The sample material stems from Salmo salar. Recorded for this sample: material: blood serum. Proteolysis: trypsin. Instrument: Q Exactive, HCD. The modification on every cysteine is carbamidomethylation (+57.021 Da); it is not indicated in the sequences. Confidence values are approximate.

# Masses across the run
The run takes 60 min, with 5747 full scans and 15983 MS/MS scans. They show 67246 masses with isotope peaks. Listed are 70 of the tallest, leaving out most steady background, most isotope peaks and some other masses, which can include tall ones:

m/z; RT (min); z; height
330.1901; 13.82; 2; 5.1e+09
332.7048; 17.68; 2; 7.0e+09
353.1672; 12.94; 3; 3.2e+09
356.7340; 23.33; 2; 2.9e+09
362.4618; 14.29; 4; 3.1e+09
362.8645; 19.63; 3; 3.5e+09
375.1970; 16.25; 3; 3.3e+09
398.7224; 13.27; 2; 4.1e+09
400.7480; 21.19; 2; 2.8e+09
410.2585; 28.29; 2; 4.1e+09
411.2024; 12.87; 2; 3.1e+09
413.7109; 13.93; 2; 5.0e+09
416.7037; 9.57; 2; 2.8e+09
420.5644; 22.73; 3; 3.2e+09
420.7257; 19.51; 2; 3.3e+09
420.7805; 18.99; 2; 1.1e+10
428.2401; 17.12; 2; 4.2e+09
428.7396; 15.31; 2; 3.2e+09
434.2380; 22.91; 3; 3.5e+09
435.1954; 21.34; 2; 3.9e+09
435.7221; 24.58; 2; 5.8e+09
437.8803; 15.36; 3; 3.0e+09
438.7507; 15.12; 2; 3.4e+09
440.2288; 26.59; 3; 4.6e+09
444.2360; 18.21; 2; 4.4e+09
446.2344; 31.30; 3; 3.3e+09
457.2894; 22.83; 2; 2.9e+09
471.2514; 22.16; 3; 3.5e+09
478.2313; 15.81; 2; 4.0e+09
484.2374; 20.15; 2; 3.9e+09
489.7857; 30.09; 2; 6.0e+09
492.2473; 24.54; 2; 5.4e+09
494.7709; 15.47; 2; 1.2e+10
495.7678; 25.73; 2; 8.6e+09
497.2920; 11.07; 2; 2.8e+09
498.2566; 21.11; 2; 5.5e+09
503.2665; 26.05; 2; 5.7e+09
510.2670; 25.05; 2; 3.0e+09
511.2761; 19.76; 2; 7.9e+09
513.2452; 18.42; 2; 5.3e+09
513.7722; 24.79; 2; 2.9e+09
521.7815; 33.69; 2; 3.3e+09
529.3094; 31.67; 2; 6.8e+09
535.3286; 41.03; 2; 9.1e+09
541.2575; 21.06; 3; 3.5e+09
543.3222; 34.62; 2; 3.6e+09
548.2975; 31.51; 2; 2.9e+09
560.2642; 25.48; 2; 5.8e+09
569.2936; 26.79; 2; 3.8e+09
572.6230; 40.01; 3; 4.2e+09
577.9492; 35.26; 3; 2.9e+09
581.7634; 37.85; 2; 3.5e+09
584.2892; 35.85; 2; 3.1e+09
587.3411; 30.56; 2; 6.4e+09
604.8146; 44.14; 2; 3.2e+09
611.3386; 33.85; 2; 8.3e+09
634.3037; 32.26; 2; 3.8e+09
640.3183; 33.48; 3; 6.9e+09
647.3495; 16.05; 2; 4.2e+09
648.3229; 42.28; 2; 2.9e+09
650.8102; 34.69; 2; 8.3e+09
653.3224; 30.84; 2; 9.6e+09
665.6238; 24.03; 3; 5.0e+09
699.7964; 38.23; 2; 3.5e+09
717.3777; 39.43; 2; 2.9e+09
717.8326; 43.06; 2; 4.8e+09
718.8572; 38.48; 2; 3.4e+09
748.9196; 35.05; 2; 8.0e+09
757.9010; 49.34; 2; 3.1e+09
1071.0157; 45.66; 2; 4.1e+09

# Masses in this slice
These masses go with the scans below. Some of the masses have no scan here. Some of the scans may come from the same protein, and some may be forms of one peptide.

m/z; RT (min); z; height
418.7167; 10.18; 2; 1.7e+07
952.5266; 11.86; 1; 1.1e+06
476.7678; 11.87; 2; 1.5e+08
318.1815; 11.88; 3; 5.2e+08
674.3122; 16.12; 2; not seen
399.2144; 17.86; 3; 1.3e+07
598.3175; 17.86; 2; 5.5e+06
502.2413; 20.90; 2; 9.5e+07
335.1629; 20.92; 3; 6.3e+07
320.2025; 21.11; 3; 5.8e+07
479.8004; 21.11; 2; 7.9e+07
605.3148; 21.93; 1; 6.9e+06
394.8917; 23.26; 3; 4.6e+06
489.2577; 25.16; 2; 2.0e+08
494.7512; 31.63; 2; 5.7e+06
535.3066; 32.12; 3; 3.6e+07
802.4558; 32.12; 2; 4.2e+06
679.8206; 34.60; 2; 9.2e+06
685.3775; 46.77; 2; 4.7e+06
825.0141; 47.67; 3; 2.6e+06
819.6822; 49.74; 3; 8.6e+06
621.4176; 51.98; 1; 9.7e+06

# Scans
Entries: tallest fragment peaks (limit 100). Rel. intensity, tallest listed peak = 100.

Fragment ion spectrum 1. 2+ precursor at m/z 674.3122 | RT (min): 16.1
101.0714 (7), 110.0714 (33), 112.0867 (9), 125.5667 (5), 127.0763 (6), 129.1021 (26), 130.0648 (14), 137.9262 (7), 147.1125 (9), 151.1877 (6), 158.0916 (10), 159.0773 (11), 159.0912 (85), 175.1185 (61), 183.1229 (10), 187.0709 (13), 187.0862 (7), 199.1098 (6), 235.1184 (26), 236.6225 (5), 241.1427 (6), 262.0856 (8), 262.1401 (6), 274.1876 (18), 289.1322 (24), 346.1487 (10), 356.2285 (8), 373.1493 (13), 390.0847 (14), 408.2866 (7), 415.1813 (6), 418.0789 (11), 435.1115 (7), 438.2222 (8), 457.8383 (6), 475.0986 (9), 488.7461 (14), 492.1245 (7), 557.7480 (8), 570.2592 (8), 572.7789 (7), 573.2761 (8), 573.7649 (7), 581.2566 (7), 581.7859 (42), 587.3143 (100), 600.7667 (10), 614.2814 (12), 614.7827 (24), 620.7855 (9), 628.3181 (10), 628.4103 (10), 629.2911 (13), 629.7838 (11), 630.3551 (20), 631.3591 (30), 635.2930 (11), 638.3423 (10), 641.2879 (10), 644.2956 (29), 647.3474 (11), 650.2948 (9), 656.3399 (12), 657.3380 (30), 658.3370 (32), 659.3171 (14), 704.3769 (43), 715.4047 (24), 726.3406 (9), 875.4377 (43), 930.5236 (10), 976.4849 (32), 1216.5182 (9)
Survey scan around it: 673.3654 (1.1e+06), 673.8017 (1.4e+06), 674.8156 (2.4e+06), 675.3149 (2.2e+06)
Peptide matches: unknown

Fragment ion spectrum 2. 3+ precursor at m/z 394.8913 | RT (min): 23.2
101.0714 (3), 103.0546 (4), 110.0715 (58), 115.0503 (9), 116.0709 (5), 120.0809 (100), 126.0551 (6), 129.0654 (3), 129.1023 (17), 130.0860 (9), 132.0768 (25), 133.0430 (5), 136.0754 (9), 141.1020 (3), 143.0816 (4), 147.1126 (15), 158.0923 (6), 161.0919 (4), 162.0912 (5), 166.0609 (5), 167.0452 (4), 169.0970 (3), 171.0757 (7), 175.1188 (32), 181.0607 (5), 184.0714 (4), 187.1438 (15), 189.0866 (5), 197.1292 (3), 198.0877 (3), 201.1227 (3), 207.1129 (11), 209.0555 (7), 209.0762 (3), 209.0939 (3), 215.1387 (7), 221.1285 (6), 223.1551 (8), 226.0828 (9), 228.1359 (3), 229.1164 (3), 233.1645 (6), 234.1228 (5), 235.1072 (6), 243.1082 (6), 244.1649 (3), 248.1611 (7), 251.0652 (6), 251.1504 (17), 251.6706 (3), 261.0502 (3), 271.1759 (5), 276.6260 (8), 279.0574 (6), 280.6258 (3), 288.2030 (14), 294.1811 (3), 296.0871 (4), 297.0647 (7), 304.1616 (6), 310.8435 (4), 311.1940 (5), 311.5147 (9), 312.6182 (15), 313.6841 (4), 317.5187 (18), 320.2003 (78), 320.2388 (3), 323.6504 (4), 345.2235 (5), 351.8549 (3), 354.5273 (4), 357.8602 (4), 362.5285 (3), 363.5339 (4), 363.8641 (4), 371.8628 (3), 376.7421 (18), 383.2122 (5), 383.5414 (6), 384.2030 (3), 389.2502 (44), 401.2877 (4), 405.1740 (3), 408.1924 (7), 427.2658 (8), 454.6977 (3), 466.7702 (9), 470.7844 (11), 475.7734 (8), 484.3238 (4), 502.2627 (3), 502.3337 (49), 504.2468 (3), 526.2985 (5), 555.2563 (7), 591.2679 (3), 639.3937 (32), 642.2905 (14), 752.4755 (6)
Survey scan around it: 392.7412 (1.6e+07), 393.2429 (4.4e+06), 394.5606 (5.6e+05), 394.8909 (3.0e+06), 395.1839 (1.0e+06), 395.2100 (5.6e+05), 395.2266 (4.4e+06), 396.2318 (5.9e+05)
Peptide matches:
#1 NQSTIHLTLR (0.99)
From: Polyubiquitin-like (UBIL, B5XFU9)
Explained peaks: 320.2003 y5^2 | 110.0715 Imm-H | 502.3337 y4 | 389.2502 y3 | 639.3937 y5 | 175.1188 y1 | 376.7421 y6^2 | 251.1504 internal IH | 187.1438 internal TI-28 | 288.2030 y2 | 470.7844 y8^2 | 226.0828 b2-17 | 223.1551 internal IH-28 | 427.2658 y7^2 | 215.1387 internal TI | 171.0757 internal ST-18 | 752.4755 y6 | 243.1082 b2 | 158.0923 y1-17 | 526.2985 y9-17^2 | 189.0866 internal ST | 271.1759 y2-17 | 311.1940 y5-18^2 | 484.3238 y4-18 | 161.0919 internal ST-28 | 197.1292 internal TI-18 | 101.0714 Imm-Q | 251.6706 y4^2

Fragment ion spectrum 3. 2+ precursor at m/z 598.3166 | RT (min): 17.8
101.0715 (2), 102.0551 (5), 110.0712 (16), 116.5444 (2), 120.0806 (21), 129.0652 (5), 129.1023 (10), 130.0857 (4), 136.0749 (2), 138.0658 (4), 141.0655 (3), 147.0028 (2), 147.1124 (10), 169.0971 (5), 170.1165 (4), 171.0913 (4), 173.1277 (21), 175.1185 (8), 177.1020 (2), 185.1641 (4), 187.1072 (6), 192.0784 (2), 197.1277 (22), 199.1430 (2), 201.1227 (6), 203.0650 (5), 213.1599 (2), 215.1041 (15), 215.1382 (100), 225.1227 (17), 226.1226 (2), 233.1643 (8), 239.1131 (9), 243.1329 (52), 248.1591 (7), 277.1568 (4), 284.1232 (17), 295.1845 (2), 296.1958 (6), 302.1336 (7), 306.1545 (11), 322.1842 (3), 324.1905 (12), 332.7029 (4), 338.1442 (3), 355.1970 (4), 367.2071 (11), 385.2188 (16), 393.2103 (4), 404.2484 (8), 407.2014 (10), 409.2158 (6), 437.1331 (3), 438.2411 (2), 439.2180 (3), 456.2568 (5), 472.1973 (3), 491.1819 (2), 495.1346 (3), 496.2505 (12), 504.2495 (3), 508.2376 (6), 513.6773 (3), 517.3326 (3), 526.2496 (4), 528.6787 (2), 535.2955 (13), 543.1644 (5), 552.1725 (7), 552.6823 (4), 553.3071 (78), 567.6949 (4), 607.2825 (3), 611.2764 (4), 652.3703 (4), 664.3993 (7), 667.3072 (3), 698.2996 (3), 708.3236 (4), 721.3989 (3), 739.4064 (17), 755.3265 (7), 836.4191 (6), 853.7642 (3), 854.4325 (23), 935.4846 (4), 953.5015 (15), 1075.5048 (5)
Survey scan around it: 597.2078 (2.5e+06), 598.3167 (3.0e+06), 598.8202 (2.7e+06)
Peptide matches:
#1 ELVDSVPAHTK (0.99)
From: a variant or close relative of Plasma protease C1 inhibitor (LOC106602690, A0A1S3RGH0)
Explained peaks: 215.1382 a2 | 553.3071 y5 | 243.1329 b2 | 854.4325 y8 | 197.1277 internal VP | 739.4064 y7 | 284.1232 internal VDS-18 | 225.1227 b2-18 | 110.0712 Imm-H | 385.2188 y3 | 953.5015 y9 | 535.2955 y5-18 | 324.1905 b3-18 | 306.1545 internal PAH | 367.2071 y3-18 | 147.1124 y1 | 407.2014 internal PAHT | 129.1023 y1-18 | 239.1131 internal HT | 302.1336 internal VDS | 248.1591 y2 | 836.4191 y8-18 | 187.1072 internal SV | 169.0971 internal PA | 456.2568 y4 | 102.0551 a1 | 203.0650 internal DS | 652.3703 y6 | 130.0857 y1-17 | 355.1970 internal SVPA | 277.1568 y5^2 | 526.2496 b5-18 | 185.1641 internal LV-28 | 935.4846 y9-18 | 721.3989 y7-18 | 439.2180 b4-18 | 438.2411 y4-18 | 213.1599 internal LV

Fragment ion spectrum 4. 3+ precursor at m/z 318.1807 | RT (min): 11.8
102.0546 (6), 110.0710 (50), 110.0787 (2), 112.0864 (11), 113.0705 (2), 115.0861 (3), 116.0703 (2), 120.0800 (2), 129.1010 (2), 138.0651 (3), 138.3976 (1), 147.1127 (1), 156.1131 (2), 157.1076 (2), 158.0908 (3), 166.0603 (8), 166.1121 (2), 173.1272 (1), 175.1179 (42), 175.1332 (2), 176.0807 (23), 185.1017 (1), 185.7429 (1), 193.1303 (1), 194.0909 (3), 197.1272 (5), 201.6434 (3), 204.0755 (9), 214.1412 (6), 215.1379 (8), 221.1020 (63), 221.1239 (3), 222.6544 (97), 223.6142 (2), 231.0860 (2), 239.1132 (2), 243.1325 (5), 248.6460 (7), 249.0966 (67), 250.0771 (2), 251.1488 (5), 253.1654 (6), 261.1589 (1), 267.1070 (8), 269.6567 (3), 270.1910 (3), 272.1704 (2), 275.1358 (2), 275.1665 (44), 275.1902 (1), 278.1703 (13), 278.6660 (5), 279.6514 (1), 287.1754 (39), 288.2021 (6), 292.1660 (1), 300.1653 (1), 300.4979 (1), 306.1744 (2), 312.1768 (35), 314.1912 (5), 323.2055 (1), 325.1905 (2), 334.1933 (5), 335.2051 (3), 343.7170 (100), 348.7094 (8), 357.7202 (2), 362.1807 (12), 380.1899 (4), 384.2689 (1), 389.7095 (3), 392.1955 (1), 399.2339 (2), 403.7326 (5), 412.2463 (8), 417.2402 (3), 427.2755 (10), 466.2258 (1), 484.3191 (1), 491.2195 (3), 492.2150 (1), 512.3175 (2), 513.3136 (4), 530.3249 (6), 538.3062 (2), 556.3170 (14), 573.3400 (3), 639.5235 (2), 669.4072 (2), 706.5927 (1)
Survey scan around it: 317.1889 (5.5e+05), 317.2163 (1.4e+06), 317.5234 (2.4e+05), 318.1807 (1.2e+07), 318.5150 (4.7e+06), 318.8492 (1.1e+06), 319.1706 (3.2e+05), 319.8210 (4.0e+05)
Peptide matches:
#1 EHIELRR (0.85)
#2 other (0.15)
From: Apolipoprotein A-I isoform X1 (LOC100136573, A0A1S3NQ06)
Explained peaks: 343.7170 y5^2 | 222.6544 y3^2 | 249.0966 b2-18 | 110.0710 Imm-H | 275.1665 y6^3 | 175.1179 y1 | 287.1754 y4^2 | 312.1768 precursor-18^3 | 556.3170 y4-17 | 278.1703 y4-18^2 | 362.1807 b3-18 | 112.0864 Imm-R-17 | 427.2755 y3-17 | 412.2463 y6^2 | 215.1379 internal IE-28 | 267.1070 b2 | 102.0546 a1 | 214.1412 y3-17^2 | 403.7326 y6-17^2 | 243.1325 internal IE | 251.1488 internal HI | 314.1912 y2-17 | 380.1899 b3 | 573.3400 y4 | 158.0908 y1-17 | 270.1910 internal LR | 491.2195 b4-18 | 335.2051 y5-17^2 | 389.7095 b6^2 | 239.1132 a2 | 399.2339 internal ELR | 157.1076 y1-18 | 166.1121 y2^2 | 512.3175 internal IELR

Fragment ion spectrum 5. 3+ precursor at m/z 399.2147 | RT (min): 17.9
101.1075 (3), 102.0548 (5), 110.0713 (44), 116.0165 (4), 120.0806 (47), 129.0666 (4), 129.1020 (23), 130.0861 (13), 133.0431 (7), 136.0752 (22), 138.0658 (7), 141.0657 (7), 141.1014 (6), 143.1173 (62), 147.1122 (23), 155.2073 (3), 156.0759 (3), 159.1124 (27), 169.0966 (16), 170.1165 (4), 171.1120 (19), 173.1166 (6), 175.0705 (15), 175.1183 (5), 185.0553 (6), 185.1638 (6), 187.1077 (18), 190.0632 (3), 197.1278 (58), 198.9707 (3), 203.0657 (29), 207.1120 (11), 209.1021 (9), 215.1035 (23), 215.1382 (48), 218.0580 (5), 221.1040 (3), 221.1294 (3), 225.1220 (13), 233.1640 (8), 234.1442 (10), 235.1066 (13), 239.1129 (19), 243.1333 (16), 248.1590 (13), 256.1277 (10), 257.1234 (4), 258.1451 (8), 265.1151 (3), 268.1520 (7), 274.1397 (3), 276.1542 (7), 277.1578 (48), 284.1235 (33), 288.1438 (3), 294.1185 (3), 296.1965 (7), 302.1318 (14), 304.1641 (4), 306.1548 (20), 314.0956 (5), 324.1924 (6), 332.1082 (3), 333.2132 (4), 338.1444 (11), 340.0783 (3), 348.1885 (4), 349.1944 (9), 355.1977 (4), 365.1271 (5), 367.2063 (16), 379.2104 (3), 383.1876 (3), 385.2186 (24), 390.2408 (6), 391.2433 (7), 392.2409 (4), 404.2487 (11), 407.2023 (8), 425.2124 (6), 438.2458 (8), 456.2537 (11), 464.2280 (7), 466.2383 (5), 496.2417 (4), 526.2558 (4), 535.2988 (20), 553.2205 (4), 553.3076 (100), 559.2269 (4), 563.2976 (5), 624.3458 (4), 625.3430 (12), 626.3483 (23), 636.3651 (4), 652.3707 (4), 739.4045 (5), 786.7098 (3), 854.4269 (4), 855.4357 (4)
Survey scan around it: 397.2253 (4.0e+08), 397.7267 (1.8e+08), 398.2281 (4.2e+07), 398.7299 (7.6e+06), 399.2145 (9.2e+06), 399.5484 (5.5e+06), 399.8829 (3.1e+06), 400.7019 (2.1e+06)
Same neutral mass as scan 3, at another charge and at about the same time. Shared peaks include that scan's y2, y3, y4, y5, y5^2, y6, y7 and y8.
Peptide matches:
#1 ELVDSVPAHTK (0.99)
From: a variant or close relative of Plasma protease C1 inhibitor (LOC106602690, A0A1S3RGH0)
Explained peaks: 553.3076 y5 | 277.1578 y5^2 | 215.1382 a2 | 110.0713 Imm-H | 284.1235 internal VDS-18 | 385.2186 y3 | 147.1122 y1 | 129.1020 y1-18 | 306.1548 internal PAH | 535.2988 y5-18 | 243.1333 b2 | 367.2063 y3-18 | 302.1318 internal VDS | 248.1590 y2 | 225.1220 b2-18 | 130.0861 y1-17 | 456.2537 y4 | 407.2023 internal PAHT | 438.2458 y4-18 | 268.1520 y5-18^2 | 324.1924 b3-18 | 739.4045 y7 | 102.0548 a1 | 355.1977 internal SVPA | 652.3707 y6 | 855.4357 y8 iso1 | 526.2558 b5-18 | 854.4269 y8 | 101.1075 Imm-K

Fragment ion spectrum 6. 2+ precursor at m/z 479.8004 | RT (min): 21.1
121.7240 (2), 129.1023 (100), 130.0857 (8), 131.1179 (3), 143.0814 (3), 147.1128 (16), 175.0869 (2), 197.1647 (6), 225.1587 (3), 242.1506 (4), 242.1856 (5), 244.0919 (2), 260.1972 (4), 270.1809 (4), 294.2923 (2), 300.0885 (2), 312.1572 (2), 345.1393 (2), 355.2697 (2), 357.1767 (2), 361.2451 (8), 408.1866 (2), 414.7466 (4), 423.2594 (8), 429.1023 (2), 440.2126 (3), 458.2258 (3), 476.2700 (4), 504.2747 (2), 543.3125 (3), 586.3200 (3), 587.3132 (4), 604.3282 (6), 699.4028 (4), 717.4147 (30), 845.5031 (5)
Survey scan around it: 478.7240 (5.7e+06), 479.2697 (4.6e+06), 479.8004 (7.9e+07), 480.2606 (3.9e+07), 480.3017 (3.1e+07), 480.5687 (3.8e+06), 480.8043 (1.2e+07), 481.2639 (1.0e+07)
Peptide matches:
#1 LKLQDTLK (0.99)
From: Plasma protease C1 inhibitor (LOC106602690, A0A1S3RGH0)
Explained peaks: 129.1023 y1-18 | 717.4147 y6 | 147.1128 y1 | 130.0857 y1-17 | 423.2594 y7^2 | 361.2451 y3 | 604.3282 y5 | 845.5031 y7 | 242.1856 b2 | 414.7466 y7-17^2 | 476.2700 y4 | 699.4028 b6 | 242.1506 internal LQ | 260.1972 y2 | 586.3200 y5-18 | 458.2258 internal LQDT | 225.1587 b2-17 | 357.1767 internal LQD | 244.0919 internal QD | 345.1393 internal QDT | 355.2697 b3

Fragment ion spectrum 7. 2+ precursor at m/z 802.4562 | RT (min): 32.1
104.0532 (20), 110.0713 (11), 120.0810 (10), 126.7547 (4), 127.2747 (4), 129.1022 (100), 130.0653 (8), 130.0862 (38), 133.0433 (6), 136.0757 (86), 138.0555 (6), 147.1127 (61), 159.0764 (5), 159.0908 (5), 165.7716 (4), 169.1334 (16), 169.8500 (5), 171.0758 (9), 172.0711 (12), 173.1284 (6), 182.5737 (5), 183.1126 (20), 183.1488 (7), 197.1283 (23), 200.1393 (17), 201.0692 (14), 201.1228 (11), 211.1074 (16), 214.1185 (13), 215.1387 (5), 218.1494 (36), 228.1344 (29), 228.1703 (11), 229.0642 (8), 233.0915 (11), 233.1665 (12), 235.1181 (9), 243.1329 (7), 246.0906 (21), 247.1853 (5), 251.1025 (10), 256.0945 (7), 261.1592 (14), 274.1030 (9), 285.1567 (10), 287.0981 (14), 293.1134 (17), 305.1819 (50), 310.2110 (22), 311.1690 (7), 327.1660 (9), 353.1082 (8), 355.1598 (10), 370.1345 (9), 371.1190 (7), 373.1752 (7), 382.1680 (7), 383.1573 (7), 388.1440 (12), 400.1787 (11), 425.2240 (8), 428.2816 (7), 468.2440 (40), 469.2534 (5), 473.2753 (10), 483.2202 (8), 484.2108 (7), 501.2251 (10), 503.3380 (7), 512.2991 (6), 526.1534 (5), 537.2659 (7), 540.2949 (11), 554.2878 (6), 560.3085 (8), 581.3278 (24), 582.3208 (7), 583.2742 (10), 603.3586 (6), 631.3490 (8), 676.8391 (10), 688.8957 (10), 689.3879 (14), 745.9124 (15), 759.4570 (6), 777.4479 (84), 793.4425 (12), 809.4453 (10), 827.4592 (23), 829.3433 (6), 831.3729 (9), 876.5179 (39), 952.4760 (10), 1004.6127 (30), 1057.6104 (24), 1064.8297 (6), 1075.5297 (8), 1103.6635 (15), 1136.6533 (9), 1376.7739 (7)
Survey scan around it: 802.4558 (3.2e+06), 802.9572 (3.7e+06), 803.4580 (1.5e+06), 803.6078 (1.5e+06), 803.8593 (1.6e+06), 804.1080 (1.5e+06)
Peptide matches:
#1 LNGDTVKVPVLYSAK (0.99)
From: Plasma protease C1 inhibitor (LOC106602690, A0A1S3RGH0)
Explained peaks: 129.1022 y1-18 | 136.0757 Imm-Y | 777.4479 y7 | 147.1127 y1 | 305.1819 y3 | 468.2440 y4 | 876.5179 y8 | 130.0862 y1-17 | 218.1494 y2 | 1004.6127 y9 | 228.1344 b2 | 581.3278 y5 | 197.1283 internal VP | 827.4592 b8 | 310.2110 internal PVL | 200.1393 a2 | 169.1334 internal VP-28 | 211.1074 b2-17 | 745.9124 y14^2 | 287.0981 internal NGD | 172.0711 internal NG | 793.4425 precursor-18^2 | 388.1440 internal NGDT | 201.1228 y2-17 | 400.1787 b4 | 228.1703 internal VK | 233.0915 internal YS-18 | 501.2251 b5 | 809.4453 b8-18 | 285.1567 b3 | 251.1025 internal YS | 473.2753 internal PVLY | 688.8957 y13^2 | 583.2742 b6-17 | 274.1030 internal GDT | 1136.6533 b11 | 560.3085 internal PVLYS | 483.2202 b5-18 | 1376.7739 y13 | 382.1680 b4-18 | 383.1573 b4-17 | 256.0945 internal GDT-18 | 512.2991 b10^2 | 159.0764 internal SA

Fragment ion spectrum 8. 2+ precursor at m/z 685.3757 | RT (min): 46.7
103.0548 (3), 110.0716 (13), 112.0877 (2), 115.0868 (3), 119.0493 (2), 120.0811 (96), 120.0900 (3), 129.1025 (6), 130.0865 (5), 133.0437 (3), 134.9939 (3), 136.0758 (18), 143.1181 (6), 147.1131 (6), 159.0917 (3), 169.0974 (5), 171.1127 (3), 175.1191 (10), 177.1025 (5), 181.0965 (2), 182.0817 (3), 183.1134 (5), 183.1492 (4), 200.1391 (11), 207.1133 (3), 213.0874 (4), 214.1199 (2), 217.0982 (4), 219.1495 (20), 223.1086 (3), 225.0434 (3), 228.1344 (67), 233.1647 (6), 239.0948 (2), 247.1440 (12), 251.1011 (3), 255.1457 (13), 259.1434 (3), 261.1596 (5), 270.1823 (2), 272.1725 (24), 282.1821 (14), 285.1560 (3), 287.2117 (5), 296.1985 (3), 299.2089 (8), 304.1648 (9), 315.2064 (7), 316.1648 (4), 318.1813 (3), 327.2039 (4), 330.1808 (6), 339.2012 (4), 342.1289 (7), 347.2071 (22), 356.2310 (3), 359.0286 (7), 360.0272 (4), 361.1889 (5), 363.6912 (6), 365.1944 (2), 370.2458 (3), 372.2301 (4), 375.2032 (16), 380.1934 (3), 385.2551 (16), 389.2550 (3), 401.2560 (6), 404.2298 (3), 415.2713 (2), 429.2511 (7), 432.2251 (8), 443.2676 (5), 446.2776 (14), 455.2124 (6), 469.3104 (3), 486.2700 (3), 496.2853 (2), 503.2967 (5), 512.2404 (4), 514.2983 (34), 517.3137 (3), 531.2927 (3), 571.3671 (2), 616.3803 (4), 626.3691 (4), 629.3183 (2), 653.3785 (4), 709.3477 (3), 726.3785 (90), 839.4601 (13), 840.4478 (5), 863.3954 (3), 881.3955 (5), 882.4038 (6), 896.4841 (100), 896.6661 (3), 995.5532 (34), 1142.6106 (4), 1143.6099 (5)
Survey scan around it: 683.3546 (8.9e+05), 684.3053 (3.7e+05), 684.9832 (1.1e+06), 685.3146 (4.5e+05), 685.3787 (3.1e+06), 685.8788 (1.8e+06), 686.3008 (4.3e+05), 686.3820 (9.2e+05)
Peptide matches:
#1 GGLFVGLPDEIPR (0.99)
From: Bifunctional epoxide hydrolase 2 isoform X1 (LOC106604359, A0ABM3E855)
Explained peaks: 896.4841 y8 | 120.0811 Imm-F | 726.3785 y6 | 228.1344 b3 | 514.2983 y4 | 995.5532 y9 | 272.1725 y2 | 347.2071 a4 | 219.1495 internal FV-28 | 375.2032 b4 | 385.2551 y3 | 255.1457 y2-17 | 839.4601 y7 | 247.1440 internal FV | 200.1391 a3 | 175.1191 y1 | 304.1648 internal FVG | 342.1289 internal PDE | 363.6912 y6^2 | 143.1181 internal GL-28 | 455.2124 internal LPDE | 233.1647 internal LF-28 | 261.1596 internal LF | 503.2967 a6 | 1143.6099 y10 iso1 | 1142.6106 y10 | 213.0874 internal PD | 626.3691 b7-18 | 318.1813 internal GLF | 171.1127 internal GL | 709.3477 y6-17 | 531.2927 b6 | 112.0877 Imm-R-17 | 270.1823 internal VGL | 496.2853 y4-18

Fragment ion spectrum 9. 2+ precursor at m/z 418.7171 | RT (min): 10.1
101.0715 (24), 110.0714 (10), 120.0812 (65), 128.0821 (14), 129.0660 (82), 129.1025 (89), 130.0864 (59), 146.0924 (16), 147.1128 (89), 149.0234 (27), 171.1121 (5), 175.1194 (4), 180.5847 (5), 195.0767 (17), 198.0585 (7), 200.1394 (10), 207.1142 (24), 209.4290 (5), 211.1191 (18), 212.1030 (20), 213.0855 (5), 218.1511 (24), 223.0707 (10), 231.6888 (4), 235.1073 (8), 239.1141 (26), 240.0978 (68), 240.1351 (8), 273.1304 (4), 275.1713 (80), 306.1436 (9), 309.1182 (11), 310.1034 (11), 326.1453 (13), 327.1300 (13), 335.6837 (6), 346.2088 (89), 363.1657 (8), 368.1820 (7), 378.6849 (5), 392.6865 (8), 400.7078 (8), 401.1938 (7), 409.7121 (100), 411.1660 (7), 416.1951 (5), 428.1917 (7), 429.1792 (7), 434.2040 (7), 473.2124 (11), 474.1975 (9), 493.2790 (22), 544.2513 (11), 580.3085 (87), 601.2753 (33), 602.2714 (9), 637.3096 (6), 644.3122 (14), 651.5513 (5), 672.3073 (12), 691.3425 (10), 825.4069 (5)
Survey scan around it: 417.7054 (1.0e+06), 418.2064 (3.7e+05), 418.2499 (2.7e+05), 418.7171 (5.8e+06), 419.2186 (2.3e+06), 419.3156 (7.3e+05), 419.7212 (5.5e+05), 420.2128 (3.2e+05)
Peptide matches:
#1 QQSFAGAK (0.99)
From: Plasma protease C1 inhibitor (LOC106602690, A0A1S3RGH0)
Explained peaks: 409.7121 precursor-18^2 | 129.1025 y1-18 | 346.2088 y4 | 147.1128 y1 | 580.3085 y6 | 129.0660 internal AG | 275.1713 y3 | 240.0978 b2-17 | 120.0812 Imm-F | 130.0864 y1-17 | 601.2753 b6-18 | 239.1141 b2-18 | 207.1142 internal SF-28 | 218.1511 y2 | 101.0715 a1 | 493.2790 y5 | 327.1300 b3-17 | 326.1453 b3-18 | 672.3073 b7-18 | 473.2124 b4-18 | 544.2513 b5-18 | 691.3425 y7-17 | 200.1394 y2-18 | 306.1436 internal SFA | 474.1975 b4-17 | 235.1073 internal SF | 363.1657 internal QSF | 434.2040 internal QSFA

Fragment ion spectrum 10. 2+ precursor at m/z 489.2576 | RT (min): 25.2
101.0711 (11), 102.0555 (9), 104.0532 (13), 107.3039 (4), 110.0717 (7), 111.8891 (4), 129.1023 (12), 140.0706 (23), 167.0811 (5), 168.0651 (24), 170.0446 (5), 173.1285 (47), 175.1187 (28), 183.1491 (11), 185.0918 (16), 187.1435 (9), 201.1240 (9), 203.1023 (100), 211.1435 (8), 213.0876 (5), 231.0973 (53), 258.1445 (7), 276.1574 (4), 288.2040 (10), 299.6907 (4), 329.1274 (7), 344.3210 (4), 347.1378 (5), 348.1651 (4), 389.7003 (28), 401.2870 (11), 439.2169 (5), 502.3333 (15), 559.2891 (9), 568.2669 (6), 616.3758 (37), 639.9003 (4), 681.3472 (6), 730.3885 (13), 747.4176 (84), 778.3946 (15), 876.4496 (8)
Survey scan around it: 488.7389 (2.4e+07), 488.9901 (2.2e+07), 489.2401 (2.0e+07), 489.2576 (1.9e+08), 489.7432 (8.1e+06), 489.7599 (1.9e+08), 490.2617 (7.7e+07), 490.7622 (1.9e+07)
Peptide matches:
#1 TEMNTLLR (0.99)
From: Plasma protease C1 inhibitor (LOC106602690, A0A1S3RGH0)
Explained peaks: 203.1023 a2 | 747.4176 y6 | 231.0973 b2 | 616.3758 y5 | 175.1187 y1 | 502.3333 y4 | 104.0532 Imm-M | 730.3885 y6-17 | 401.2870 y3 | 288.2040 y2 | 102.0555 Imm-E | 329.1274 internal MNT-18 | 347.1378 internal MNT | 213.0876 b2-18 | 299.6907 y5-18^2

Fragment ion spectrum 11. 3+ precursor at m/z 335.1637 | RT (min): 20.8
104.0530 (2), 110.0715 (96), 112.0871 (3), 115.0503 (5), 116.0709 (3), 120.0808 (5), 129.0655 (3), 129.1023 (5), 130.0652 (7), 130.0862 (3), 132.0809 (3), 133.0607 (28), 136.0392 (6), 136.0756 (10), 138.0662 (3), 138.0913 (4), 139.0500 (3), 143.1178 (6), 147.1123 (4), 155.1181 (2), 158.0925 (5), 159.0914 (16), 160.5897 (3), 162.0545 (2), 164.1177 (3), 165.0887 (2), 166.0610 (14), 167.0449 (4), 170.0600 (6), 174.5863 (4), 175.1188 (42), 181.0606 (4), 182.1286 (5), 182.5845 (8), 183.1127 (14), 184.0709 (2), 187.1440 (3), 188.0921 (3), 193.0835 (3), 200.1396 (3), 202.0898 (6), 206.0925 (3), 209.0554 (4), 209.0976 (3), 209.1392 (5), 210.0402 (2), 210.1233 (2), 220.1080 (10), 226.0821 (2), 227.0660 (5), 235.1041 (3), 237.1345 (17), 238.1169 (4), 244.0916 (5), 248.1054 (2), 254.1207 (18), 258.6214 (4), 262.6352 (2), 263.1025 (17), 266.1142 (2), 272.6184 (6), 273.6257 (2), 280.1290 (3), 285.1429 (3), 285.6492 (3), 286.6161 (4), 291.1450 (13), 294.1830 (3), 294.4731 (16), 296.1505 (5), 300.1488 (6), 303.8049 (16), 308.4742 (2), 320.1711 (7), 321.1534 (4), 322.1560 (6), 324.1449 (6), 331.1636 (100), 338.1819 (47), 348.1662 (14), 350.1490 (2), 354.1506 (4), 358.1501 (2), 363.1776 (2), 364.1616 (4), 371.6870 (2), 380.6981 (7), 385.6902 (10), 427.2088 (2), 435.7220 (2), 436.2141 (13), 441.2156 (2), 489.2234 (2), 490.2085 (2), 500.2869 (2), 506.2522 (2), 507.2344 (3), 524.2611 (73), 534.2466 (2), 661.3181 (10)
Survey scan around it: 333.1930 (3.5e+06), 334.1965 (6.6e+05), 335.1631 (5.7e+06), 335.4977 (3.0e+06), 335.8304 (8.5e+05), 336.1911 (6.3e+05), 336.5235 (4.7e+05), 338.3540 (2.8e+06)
Peptide matches:
#1 DQVHWYR (0.99)
From: Plasma protease C1 inhibitor (LOC106602690, A0A1S3RGH0)
Explained peaks: 331.1636 y4^2 | 110.0715 Imm-H | 524.2611 y3 | 338.1819 y2 | 175.1188 y1 | 254.1207 y3-17^2 | 237.1345 internal VH | 159.0914 Imm-W | 436.2141 y6-17^2 | 661.3181 y4 | 136.0756 Imm-Y | 380.6981 y5^2 | 320.1711 y2-18 | 324.1449 internal HW | 322.1560 internal WY-28 | 244.0916 b2 | 296.1505 internal HW-28 | 158.0925 y1-17 | 209.1392 internal VH-28 | 227.0660 b2-17 | 321.1534 y2-17 | 507.2344 y3-17 | 112.0871 Imm-R-17 | 350.1490 internal WY | 226.0821 b2-18 | 506.2522 y3-18 | 262.6352 y3^2

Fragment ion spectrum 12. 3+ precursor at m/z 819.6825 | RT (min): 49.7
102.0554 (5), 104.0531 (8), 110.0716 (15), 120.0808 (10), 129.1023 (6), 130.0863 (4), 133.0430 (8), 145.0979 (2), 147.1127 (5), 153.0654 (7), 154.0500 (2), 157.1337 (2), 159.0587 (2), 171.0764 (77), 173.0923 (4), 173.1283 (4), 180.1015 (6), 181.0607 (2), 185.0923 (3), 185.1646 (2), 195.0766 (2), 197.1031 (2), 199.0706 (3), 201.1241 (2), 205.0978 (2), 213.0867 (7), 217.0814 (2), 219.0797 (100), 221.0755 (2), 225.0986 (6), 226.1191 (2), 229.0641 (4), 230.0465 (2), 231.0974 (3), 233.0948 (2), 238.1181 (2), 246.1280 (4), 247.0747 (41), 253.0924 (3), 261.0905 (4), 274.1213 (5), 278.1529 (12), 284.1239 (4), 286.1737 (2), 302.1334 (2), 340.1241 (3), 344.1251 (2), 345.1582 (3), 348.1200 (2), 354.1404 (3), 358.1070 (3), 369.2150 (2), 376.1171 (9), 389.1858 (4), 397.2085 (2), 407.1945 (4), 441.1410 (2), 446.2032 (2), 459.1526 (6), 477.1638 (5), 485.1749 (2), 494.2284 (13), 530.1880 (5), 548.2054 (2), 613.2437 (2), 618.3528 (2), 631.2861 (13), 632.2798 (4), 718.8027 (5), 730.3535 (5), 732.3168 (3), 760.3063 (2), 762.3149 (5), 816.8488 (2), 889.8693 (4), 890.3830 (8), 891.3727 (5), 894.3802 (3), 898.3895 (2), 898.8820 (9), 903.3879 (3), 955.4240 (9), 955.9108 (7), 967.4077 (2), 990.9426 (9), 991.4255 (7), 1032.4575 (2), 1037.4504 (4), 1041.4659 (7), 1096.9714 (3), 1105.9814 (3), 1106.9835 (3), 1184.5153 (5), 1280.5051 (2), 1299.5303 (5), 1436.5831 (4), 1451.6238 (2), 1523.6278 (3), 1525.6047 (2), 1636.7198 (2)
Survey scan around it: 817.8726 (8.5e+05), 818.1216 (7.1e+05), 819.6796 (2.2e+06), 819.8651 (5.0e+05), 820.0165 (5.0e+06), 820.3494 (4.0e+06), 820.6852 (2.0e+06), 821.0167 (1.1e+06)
Peptide matches:
#1 DMETALCLSHDFFCVHSEMK (0.99)
From: Plasma protease C1 inhibitor (LOC106602690, A0A1S3RGH0)
Explained peaks: 219.0797 a2 | 247.0747 b2 | 110.0716 Imm-H | 494.2284 y4 | 631.2861 y5 | 278.1529 y2 | 120.0808 Imm-F | 955.4240 y15^2 | 376.1171 b3 | 990.9426 y16^2 | 898.8820 y14^2 | 104.0531 Imm-M | 133.0430 Imm-C(cam) | 890.3830 y7 | 213.0867 internal ET-18 | 1041.4659 y17^2 | 129.1023 y1-18 | 459.1526 b4-18 | 225.0986 internal SH | 147.1127 y1 | 1184.5153 y9 | 274.1213 internal LC | 102.0554 Imm-E | 730.3535 y6 | 1299.5303 y10 | 477.1638 b4 | 530.1880 b5-18 | 762.3149 y12^2 | 718.8027 y11^2 | 1037.4504 y8 | 173.0923 internal TA | 261.0905 internal ME | 130.0863 y1-17 | 229.0641 b2-18 | 389.1858 y3-18 | 284.1239 internal ETA-18 | 246.1280 internal LC-28 | 173.1283 internal LS-28 | 889.8693 y14-18^2 | 407.1945 y3 | 1436.5831 y11 | 231.0974 internal ET | 1523.6278 y12 | 1096.9714 y18-18^2 | 1105.9814 y18^2 | 354.1404 internal HSE | 199.0706 internal SE-18 | 340.1241 internal SHD | 345.1582 internal ALC | 358.1070 b3-18 | 253.0924 internal HD | 201.1241 internal LS | 548.2054 b5 | 145.0979 internal TA-28 | 286.1737 internal TAL | 197.1031 internal SH-28 | 217.0814 internal SE | 1636.7198 y13 | 348.1200 a3 | 446.2032 internal TALC | 233.0948 internal ME-28 | 302.1334 internal ETA | 1032.4575 y17-18^2

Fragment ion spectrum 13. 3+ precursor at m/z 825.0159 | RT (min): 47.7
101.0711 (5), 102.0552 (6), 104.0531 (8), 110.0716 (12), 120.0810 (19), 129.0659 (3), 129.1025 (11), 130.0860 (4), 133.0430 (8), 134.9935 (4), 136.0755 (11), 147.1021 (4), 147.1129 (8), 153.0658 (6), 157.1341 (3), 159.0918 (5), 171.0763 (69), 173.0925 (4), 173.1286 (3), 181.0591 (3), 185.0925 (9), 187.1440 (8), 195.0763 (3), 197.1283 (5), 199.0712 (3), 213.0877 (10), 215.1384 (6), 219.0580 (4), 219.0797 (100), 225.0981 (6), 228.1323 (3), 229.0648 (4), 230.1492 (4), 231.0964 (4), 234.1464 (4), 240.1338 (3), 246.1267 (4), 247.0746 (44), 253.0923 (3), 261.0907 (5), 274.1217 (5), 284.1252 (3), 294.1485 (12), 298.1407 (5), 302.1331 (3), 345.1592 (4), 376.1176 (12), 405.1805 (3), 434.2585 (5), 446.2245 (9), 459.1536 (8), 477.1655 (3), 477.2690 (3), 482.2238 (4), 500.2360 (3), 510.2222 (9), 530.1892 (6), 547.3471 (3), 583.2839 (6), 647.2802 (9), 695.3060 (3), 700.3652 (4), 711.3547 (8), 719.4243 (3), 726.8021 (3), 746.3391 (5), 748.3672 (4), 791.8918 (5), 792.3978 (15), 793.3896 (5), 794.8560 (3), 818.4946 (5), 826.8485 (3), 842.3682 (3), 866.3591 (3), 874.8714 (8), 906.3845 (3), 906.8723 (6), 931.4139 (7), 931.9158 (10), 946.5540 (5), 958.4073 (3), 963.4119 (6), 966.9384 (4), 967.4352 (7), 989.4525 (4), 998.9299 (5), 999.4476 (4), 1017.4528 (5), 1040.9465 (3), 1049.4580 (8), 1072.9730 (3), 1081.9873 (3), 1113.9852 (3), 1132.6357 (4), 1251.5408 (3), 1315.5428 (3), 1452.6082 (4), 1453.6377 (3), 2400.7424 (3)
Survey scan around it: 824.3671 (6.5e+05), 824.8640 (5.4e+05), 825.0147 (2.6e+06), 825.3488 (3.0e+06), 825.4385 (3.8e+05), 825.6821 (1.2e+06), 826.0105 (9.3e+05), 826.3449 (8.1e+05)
Compared with scan 12, this peptide measures about 16.00 Da heavier. Recurring here: scan 12's b2, b3, b4 and y1. Moved by the same mass: scan 12's y2 to 294.1485, y4 to 510.2222, y5 to 647.2802, y6 to 746.3391, y7 to 906.3845.
Peptide matches:
#1 DMETALCLSHDFFCVHSEM(ox)K (0.99)
From: Plasma protease C1 inhibitor (LOC106602690, A0A1S3RGH0)
Explained peaks: 219.0797 a2 | 247.0746 b2 | 120.0810 Imm-F | 376.1176 b3 | 110.0716 Imm-H | 294.1485 y2 | 129.1025 y1-18 | 213.0877 internal ET-18 | 647.2802 y5 | 446.2245 y4-64 | 510.2222 y4 | 133.0430 Imm-C(cam) | 459.1536 b4-18 | 147.1129 y1 | 104.0531 Imm-M | 1049.4580 y17^2 | 967.4352 y16-64^2 iso1 | 530.1892 b5-18 | 583.2839 y5-64 | 906.8723 y14^2 | 102.0552 Imm-E | 225.0981 internal SH | 963.4119 y15^2 | 998.9299 y16^2 | 746.3391 y6 | 261.0907 internal ME | 274.1217 internal LC | 345.1592 internal ALC | 173.0925 internal TA | 246.1267 internal LC-28 | 966.9384 y16-64^2 | 130.0860 y1-17 | 1452.6082 y11 | 229.0648 b2-18 | 231.0964 internal ET | 989.4525 y8-64 | 230.1492 y2-64 | 1081.9873 y18-64^2 | 284.1252 internal ETA-18 | 1251.5408 y10-64 | 1315.5428 y10 | 253.0923 internal HD | 477.1655 b4 | 826.8485 y13^2 | 726.8021 y11^2 | 405.1805 y3-18 | 1113.9852 y18^2 | 302.1331 internal ETA | 906.3845 y7 | 1040.9465 y17-17^2

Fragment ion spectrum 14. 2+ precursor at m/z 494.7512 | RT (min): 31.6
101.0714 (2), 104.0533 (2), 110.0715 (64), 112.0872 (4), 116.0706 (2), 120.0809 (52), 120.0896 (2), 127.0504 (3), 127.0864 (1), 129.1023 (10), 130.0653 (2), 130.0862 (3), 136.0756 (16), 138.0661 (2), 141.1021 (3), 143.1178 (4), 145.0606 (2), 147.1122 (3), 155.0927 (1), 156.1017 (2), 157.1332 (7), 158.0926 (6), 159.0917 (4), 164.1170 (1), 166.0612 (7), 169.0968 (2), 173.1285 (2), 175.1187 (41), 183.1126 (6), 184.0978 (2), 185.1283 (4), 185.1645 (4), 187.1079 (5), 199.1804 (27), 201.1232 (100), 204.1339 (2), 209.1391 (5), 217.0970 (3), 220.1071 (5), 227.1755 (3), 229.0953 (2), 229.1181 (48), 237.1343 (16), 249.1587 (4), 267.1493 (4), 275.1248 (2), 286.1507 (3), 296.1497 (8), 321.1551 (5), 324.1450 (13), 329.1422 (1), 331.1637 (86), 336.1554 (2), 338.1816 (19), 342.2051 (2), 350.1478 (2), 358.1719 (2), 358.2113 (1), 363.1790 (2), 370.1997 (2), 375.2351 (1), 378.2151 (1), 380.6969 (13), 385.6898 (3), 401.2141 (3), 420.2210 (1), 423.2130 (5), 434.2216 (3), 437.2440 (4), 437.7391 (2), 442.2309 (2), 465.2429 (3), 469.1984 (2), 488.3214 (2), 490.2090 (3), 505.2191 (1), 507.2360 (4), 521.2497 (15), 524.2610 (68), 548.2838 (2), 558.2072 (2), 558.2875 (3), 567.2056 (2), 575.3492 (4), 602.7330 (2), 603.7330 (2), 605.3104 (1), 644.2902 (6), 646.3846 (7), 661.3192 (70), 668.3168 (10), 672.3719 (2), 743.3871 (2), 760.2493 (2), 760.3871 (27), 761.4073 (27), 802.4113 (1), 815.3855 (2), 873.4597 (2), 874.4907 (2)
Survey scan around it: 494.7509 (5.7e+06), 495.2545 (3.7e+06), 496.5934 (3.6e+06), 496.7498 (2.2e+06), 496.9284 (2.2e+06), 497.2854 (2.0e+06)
Peptide matches:
#1 DLVHWYR (0.99)
From: a variant or close relative of Plasma protease C1 inhibitor (LOC106602690, A0A1S3RGH0)
Explained peaks: 201.1232 a2 | 331.1637 y4^2 | 661.3192 y4 | 524.2610 y3 | 110.0715 Imm-H | 229.1181 b2 | 175.1187 y1 | 760.3871 y5 | 338.1816 y2 | 237.1343 internal VH | 136.0756 Imm-Y | 380.6969 y5^2 | 324.1450 internal HW | 296.1497 internal HW-28 | 644.2902 y4-17 | 158.0926 y1-17 | 321.1551 y2-17 | 209.1391 internal VH-28 | 423.2130 internal VHW | 437.2440 y6^2 | 507.2360 y3-17 | 112.0872 Imm-R-17 | 159.0917 Imm-W | 465.2429 b4 | 350.1478 internal WY

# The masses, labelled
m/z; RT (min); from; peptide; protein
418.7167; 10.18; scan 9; QQSFAGAK; Plasma protease C1 inhibitor (A0A1S3RGH0)
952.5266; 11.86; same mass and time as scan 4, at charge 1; EHIELRR; Apolipoprotein A-I isoform X1 (A0A1S3NQ06)
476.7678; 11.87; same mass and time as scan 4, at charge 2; EHIELRR; Apolipoprotein A-I isoform X1 (A0A1S3NQ06)
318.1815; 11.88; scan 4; EHIELRR; Apolipoprotein A-I isoform X1 (A0A1S3NQ06)
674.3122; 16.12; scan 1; unknown; -
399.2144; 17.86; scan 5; ELVDSVPAHTK; a variant or close relative of Plasma protease C1 inhibitor (A0A1S3RGH0)
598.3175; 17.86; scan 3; ELVDSVPAHTK; a variant or close relative of Plasma protease C1 inhibitor (A0A1S3RGH0)
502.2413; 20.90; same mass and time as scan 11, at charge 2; DQVHWYR; Plasma protease C1 inhibitor (A0A1S3RGH0)
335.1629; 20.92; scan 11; DQVHWYR; Plasma protease C1 inhibitor (A0A1S3RGH0)
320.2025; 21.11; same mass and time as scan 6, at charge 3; LKLQDTLK; Plasma protease C1 inhibitor (A0A1S3RGH0)
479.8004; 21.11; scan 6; LKLQDTLK; Plasma protease C1 inhibitor (A0A1S3RGH0)
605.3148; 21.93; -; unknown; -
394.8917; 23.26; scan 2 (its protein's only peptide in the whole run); NQSTIHLTLR; UBIL (rests on one peptide)
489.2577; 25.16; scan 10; TEMNTLLR; Plasma protease C1 inhibitor (A0A1S3RGH0)
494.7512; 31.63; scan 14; DLVHWYR; a variant or close relative of Plasma protease C1 inhibitor (A0A1S3RGH0)
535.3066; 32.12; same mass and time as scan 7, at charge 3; LNGDTVKVPVLYSAK; Plasma protease C1 inhibitor (A0A1S3RGH0)
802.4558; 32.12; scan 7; LNGDTVKVPVLYSAK; Plasma protease C1 inhibitor (A0A1S3RGH0)
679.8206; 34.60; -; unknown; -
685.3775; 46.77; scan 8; GGLFVGLPDEIPR; Bifunctional epoxide hydrolase 2 isoform X1 (A0ABM3E855)
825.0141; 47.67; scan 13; DMETALCLSHDFFCVHSEM(ox)K; Plasma protease C1 inhibitor (A0A1S3RGH0)
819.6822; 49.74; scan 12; DMETALCLSHDFFCVHSEMK; Plasma protease C1 inhibitor (A0A1S3RGH0)
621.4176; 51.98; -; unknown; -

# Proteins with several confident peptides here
- Scans 3, 5, 6, 7, 9, 10, 11, 12, 13 and 14: 8 peptides of Plasma protease C1 inhibitor (LOC106602690, A0A1S3RGH0) or of its close relatives.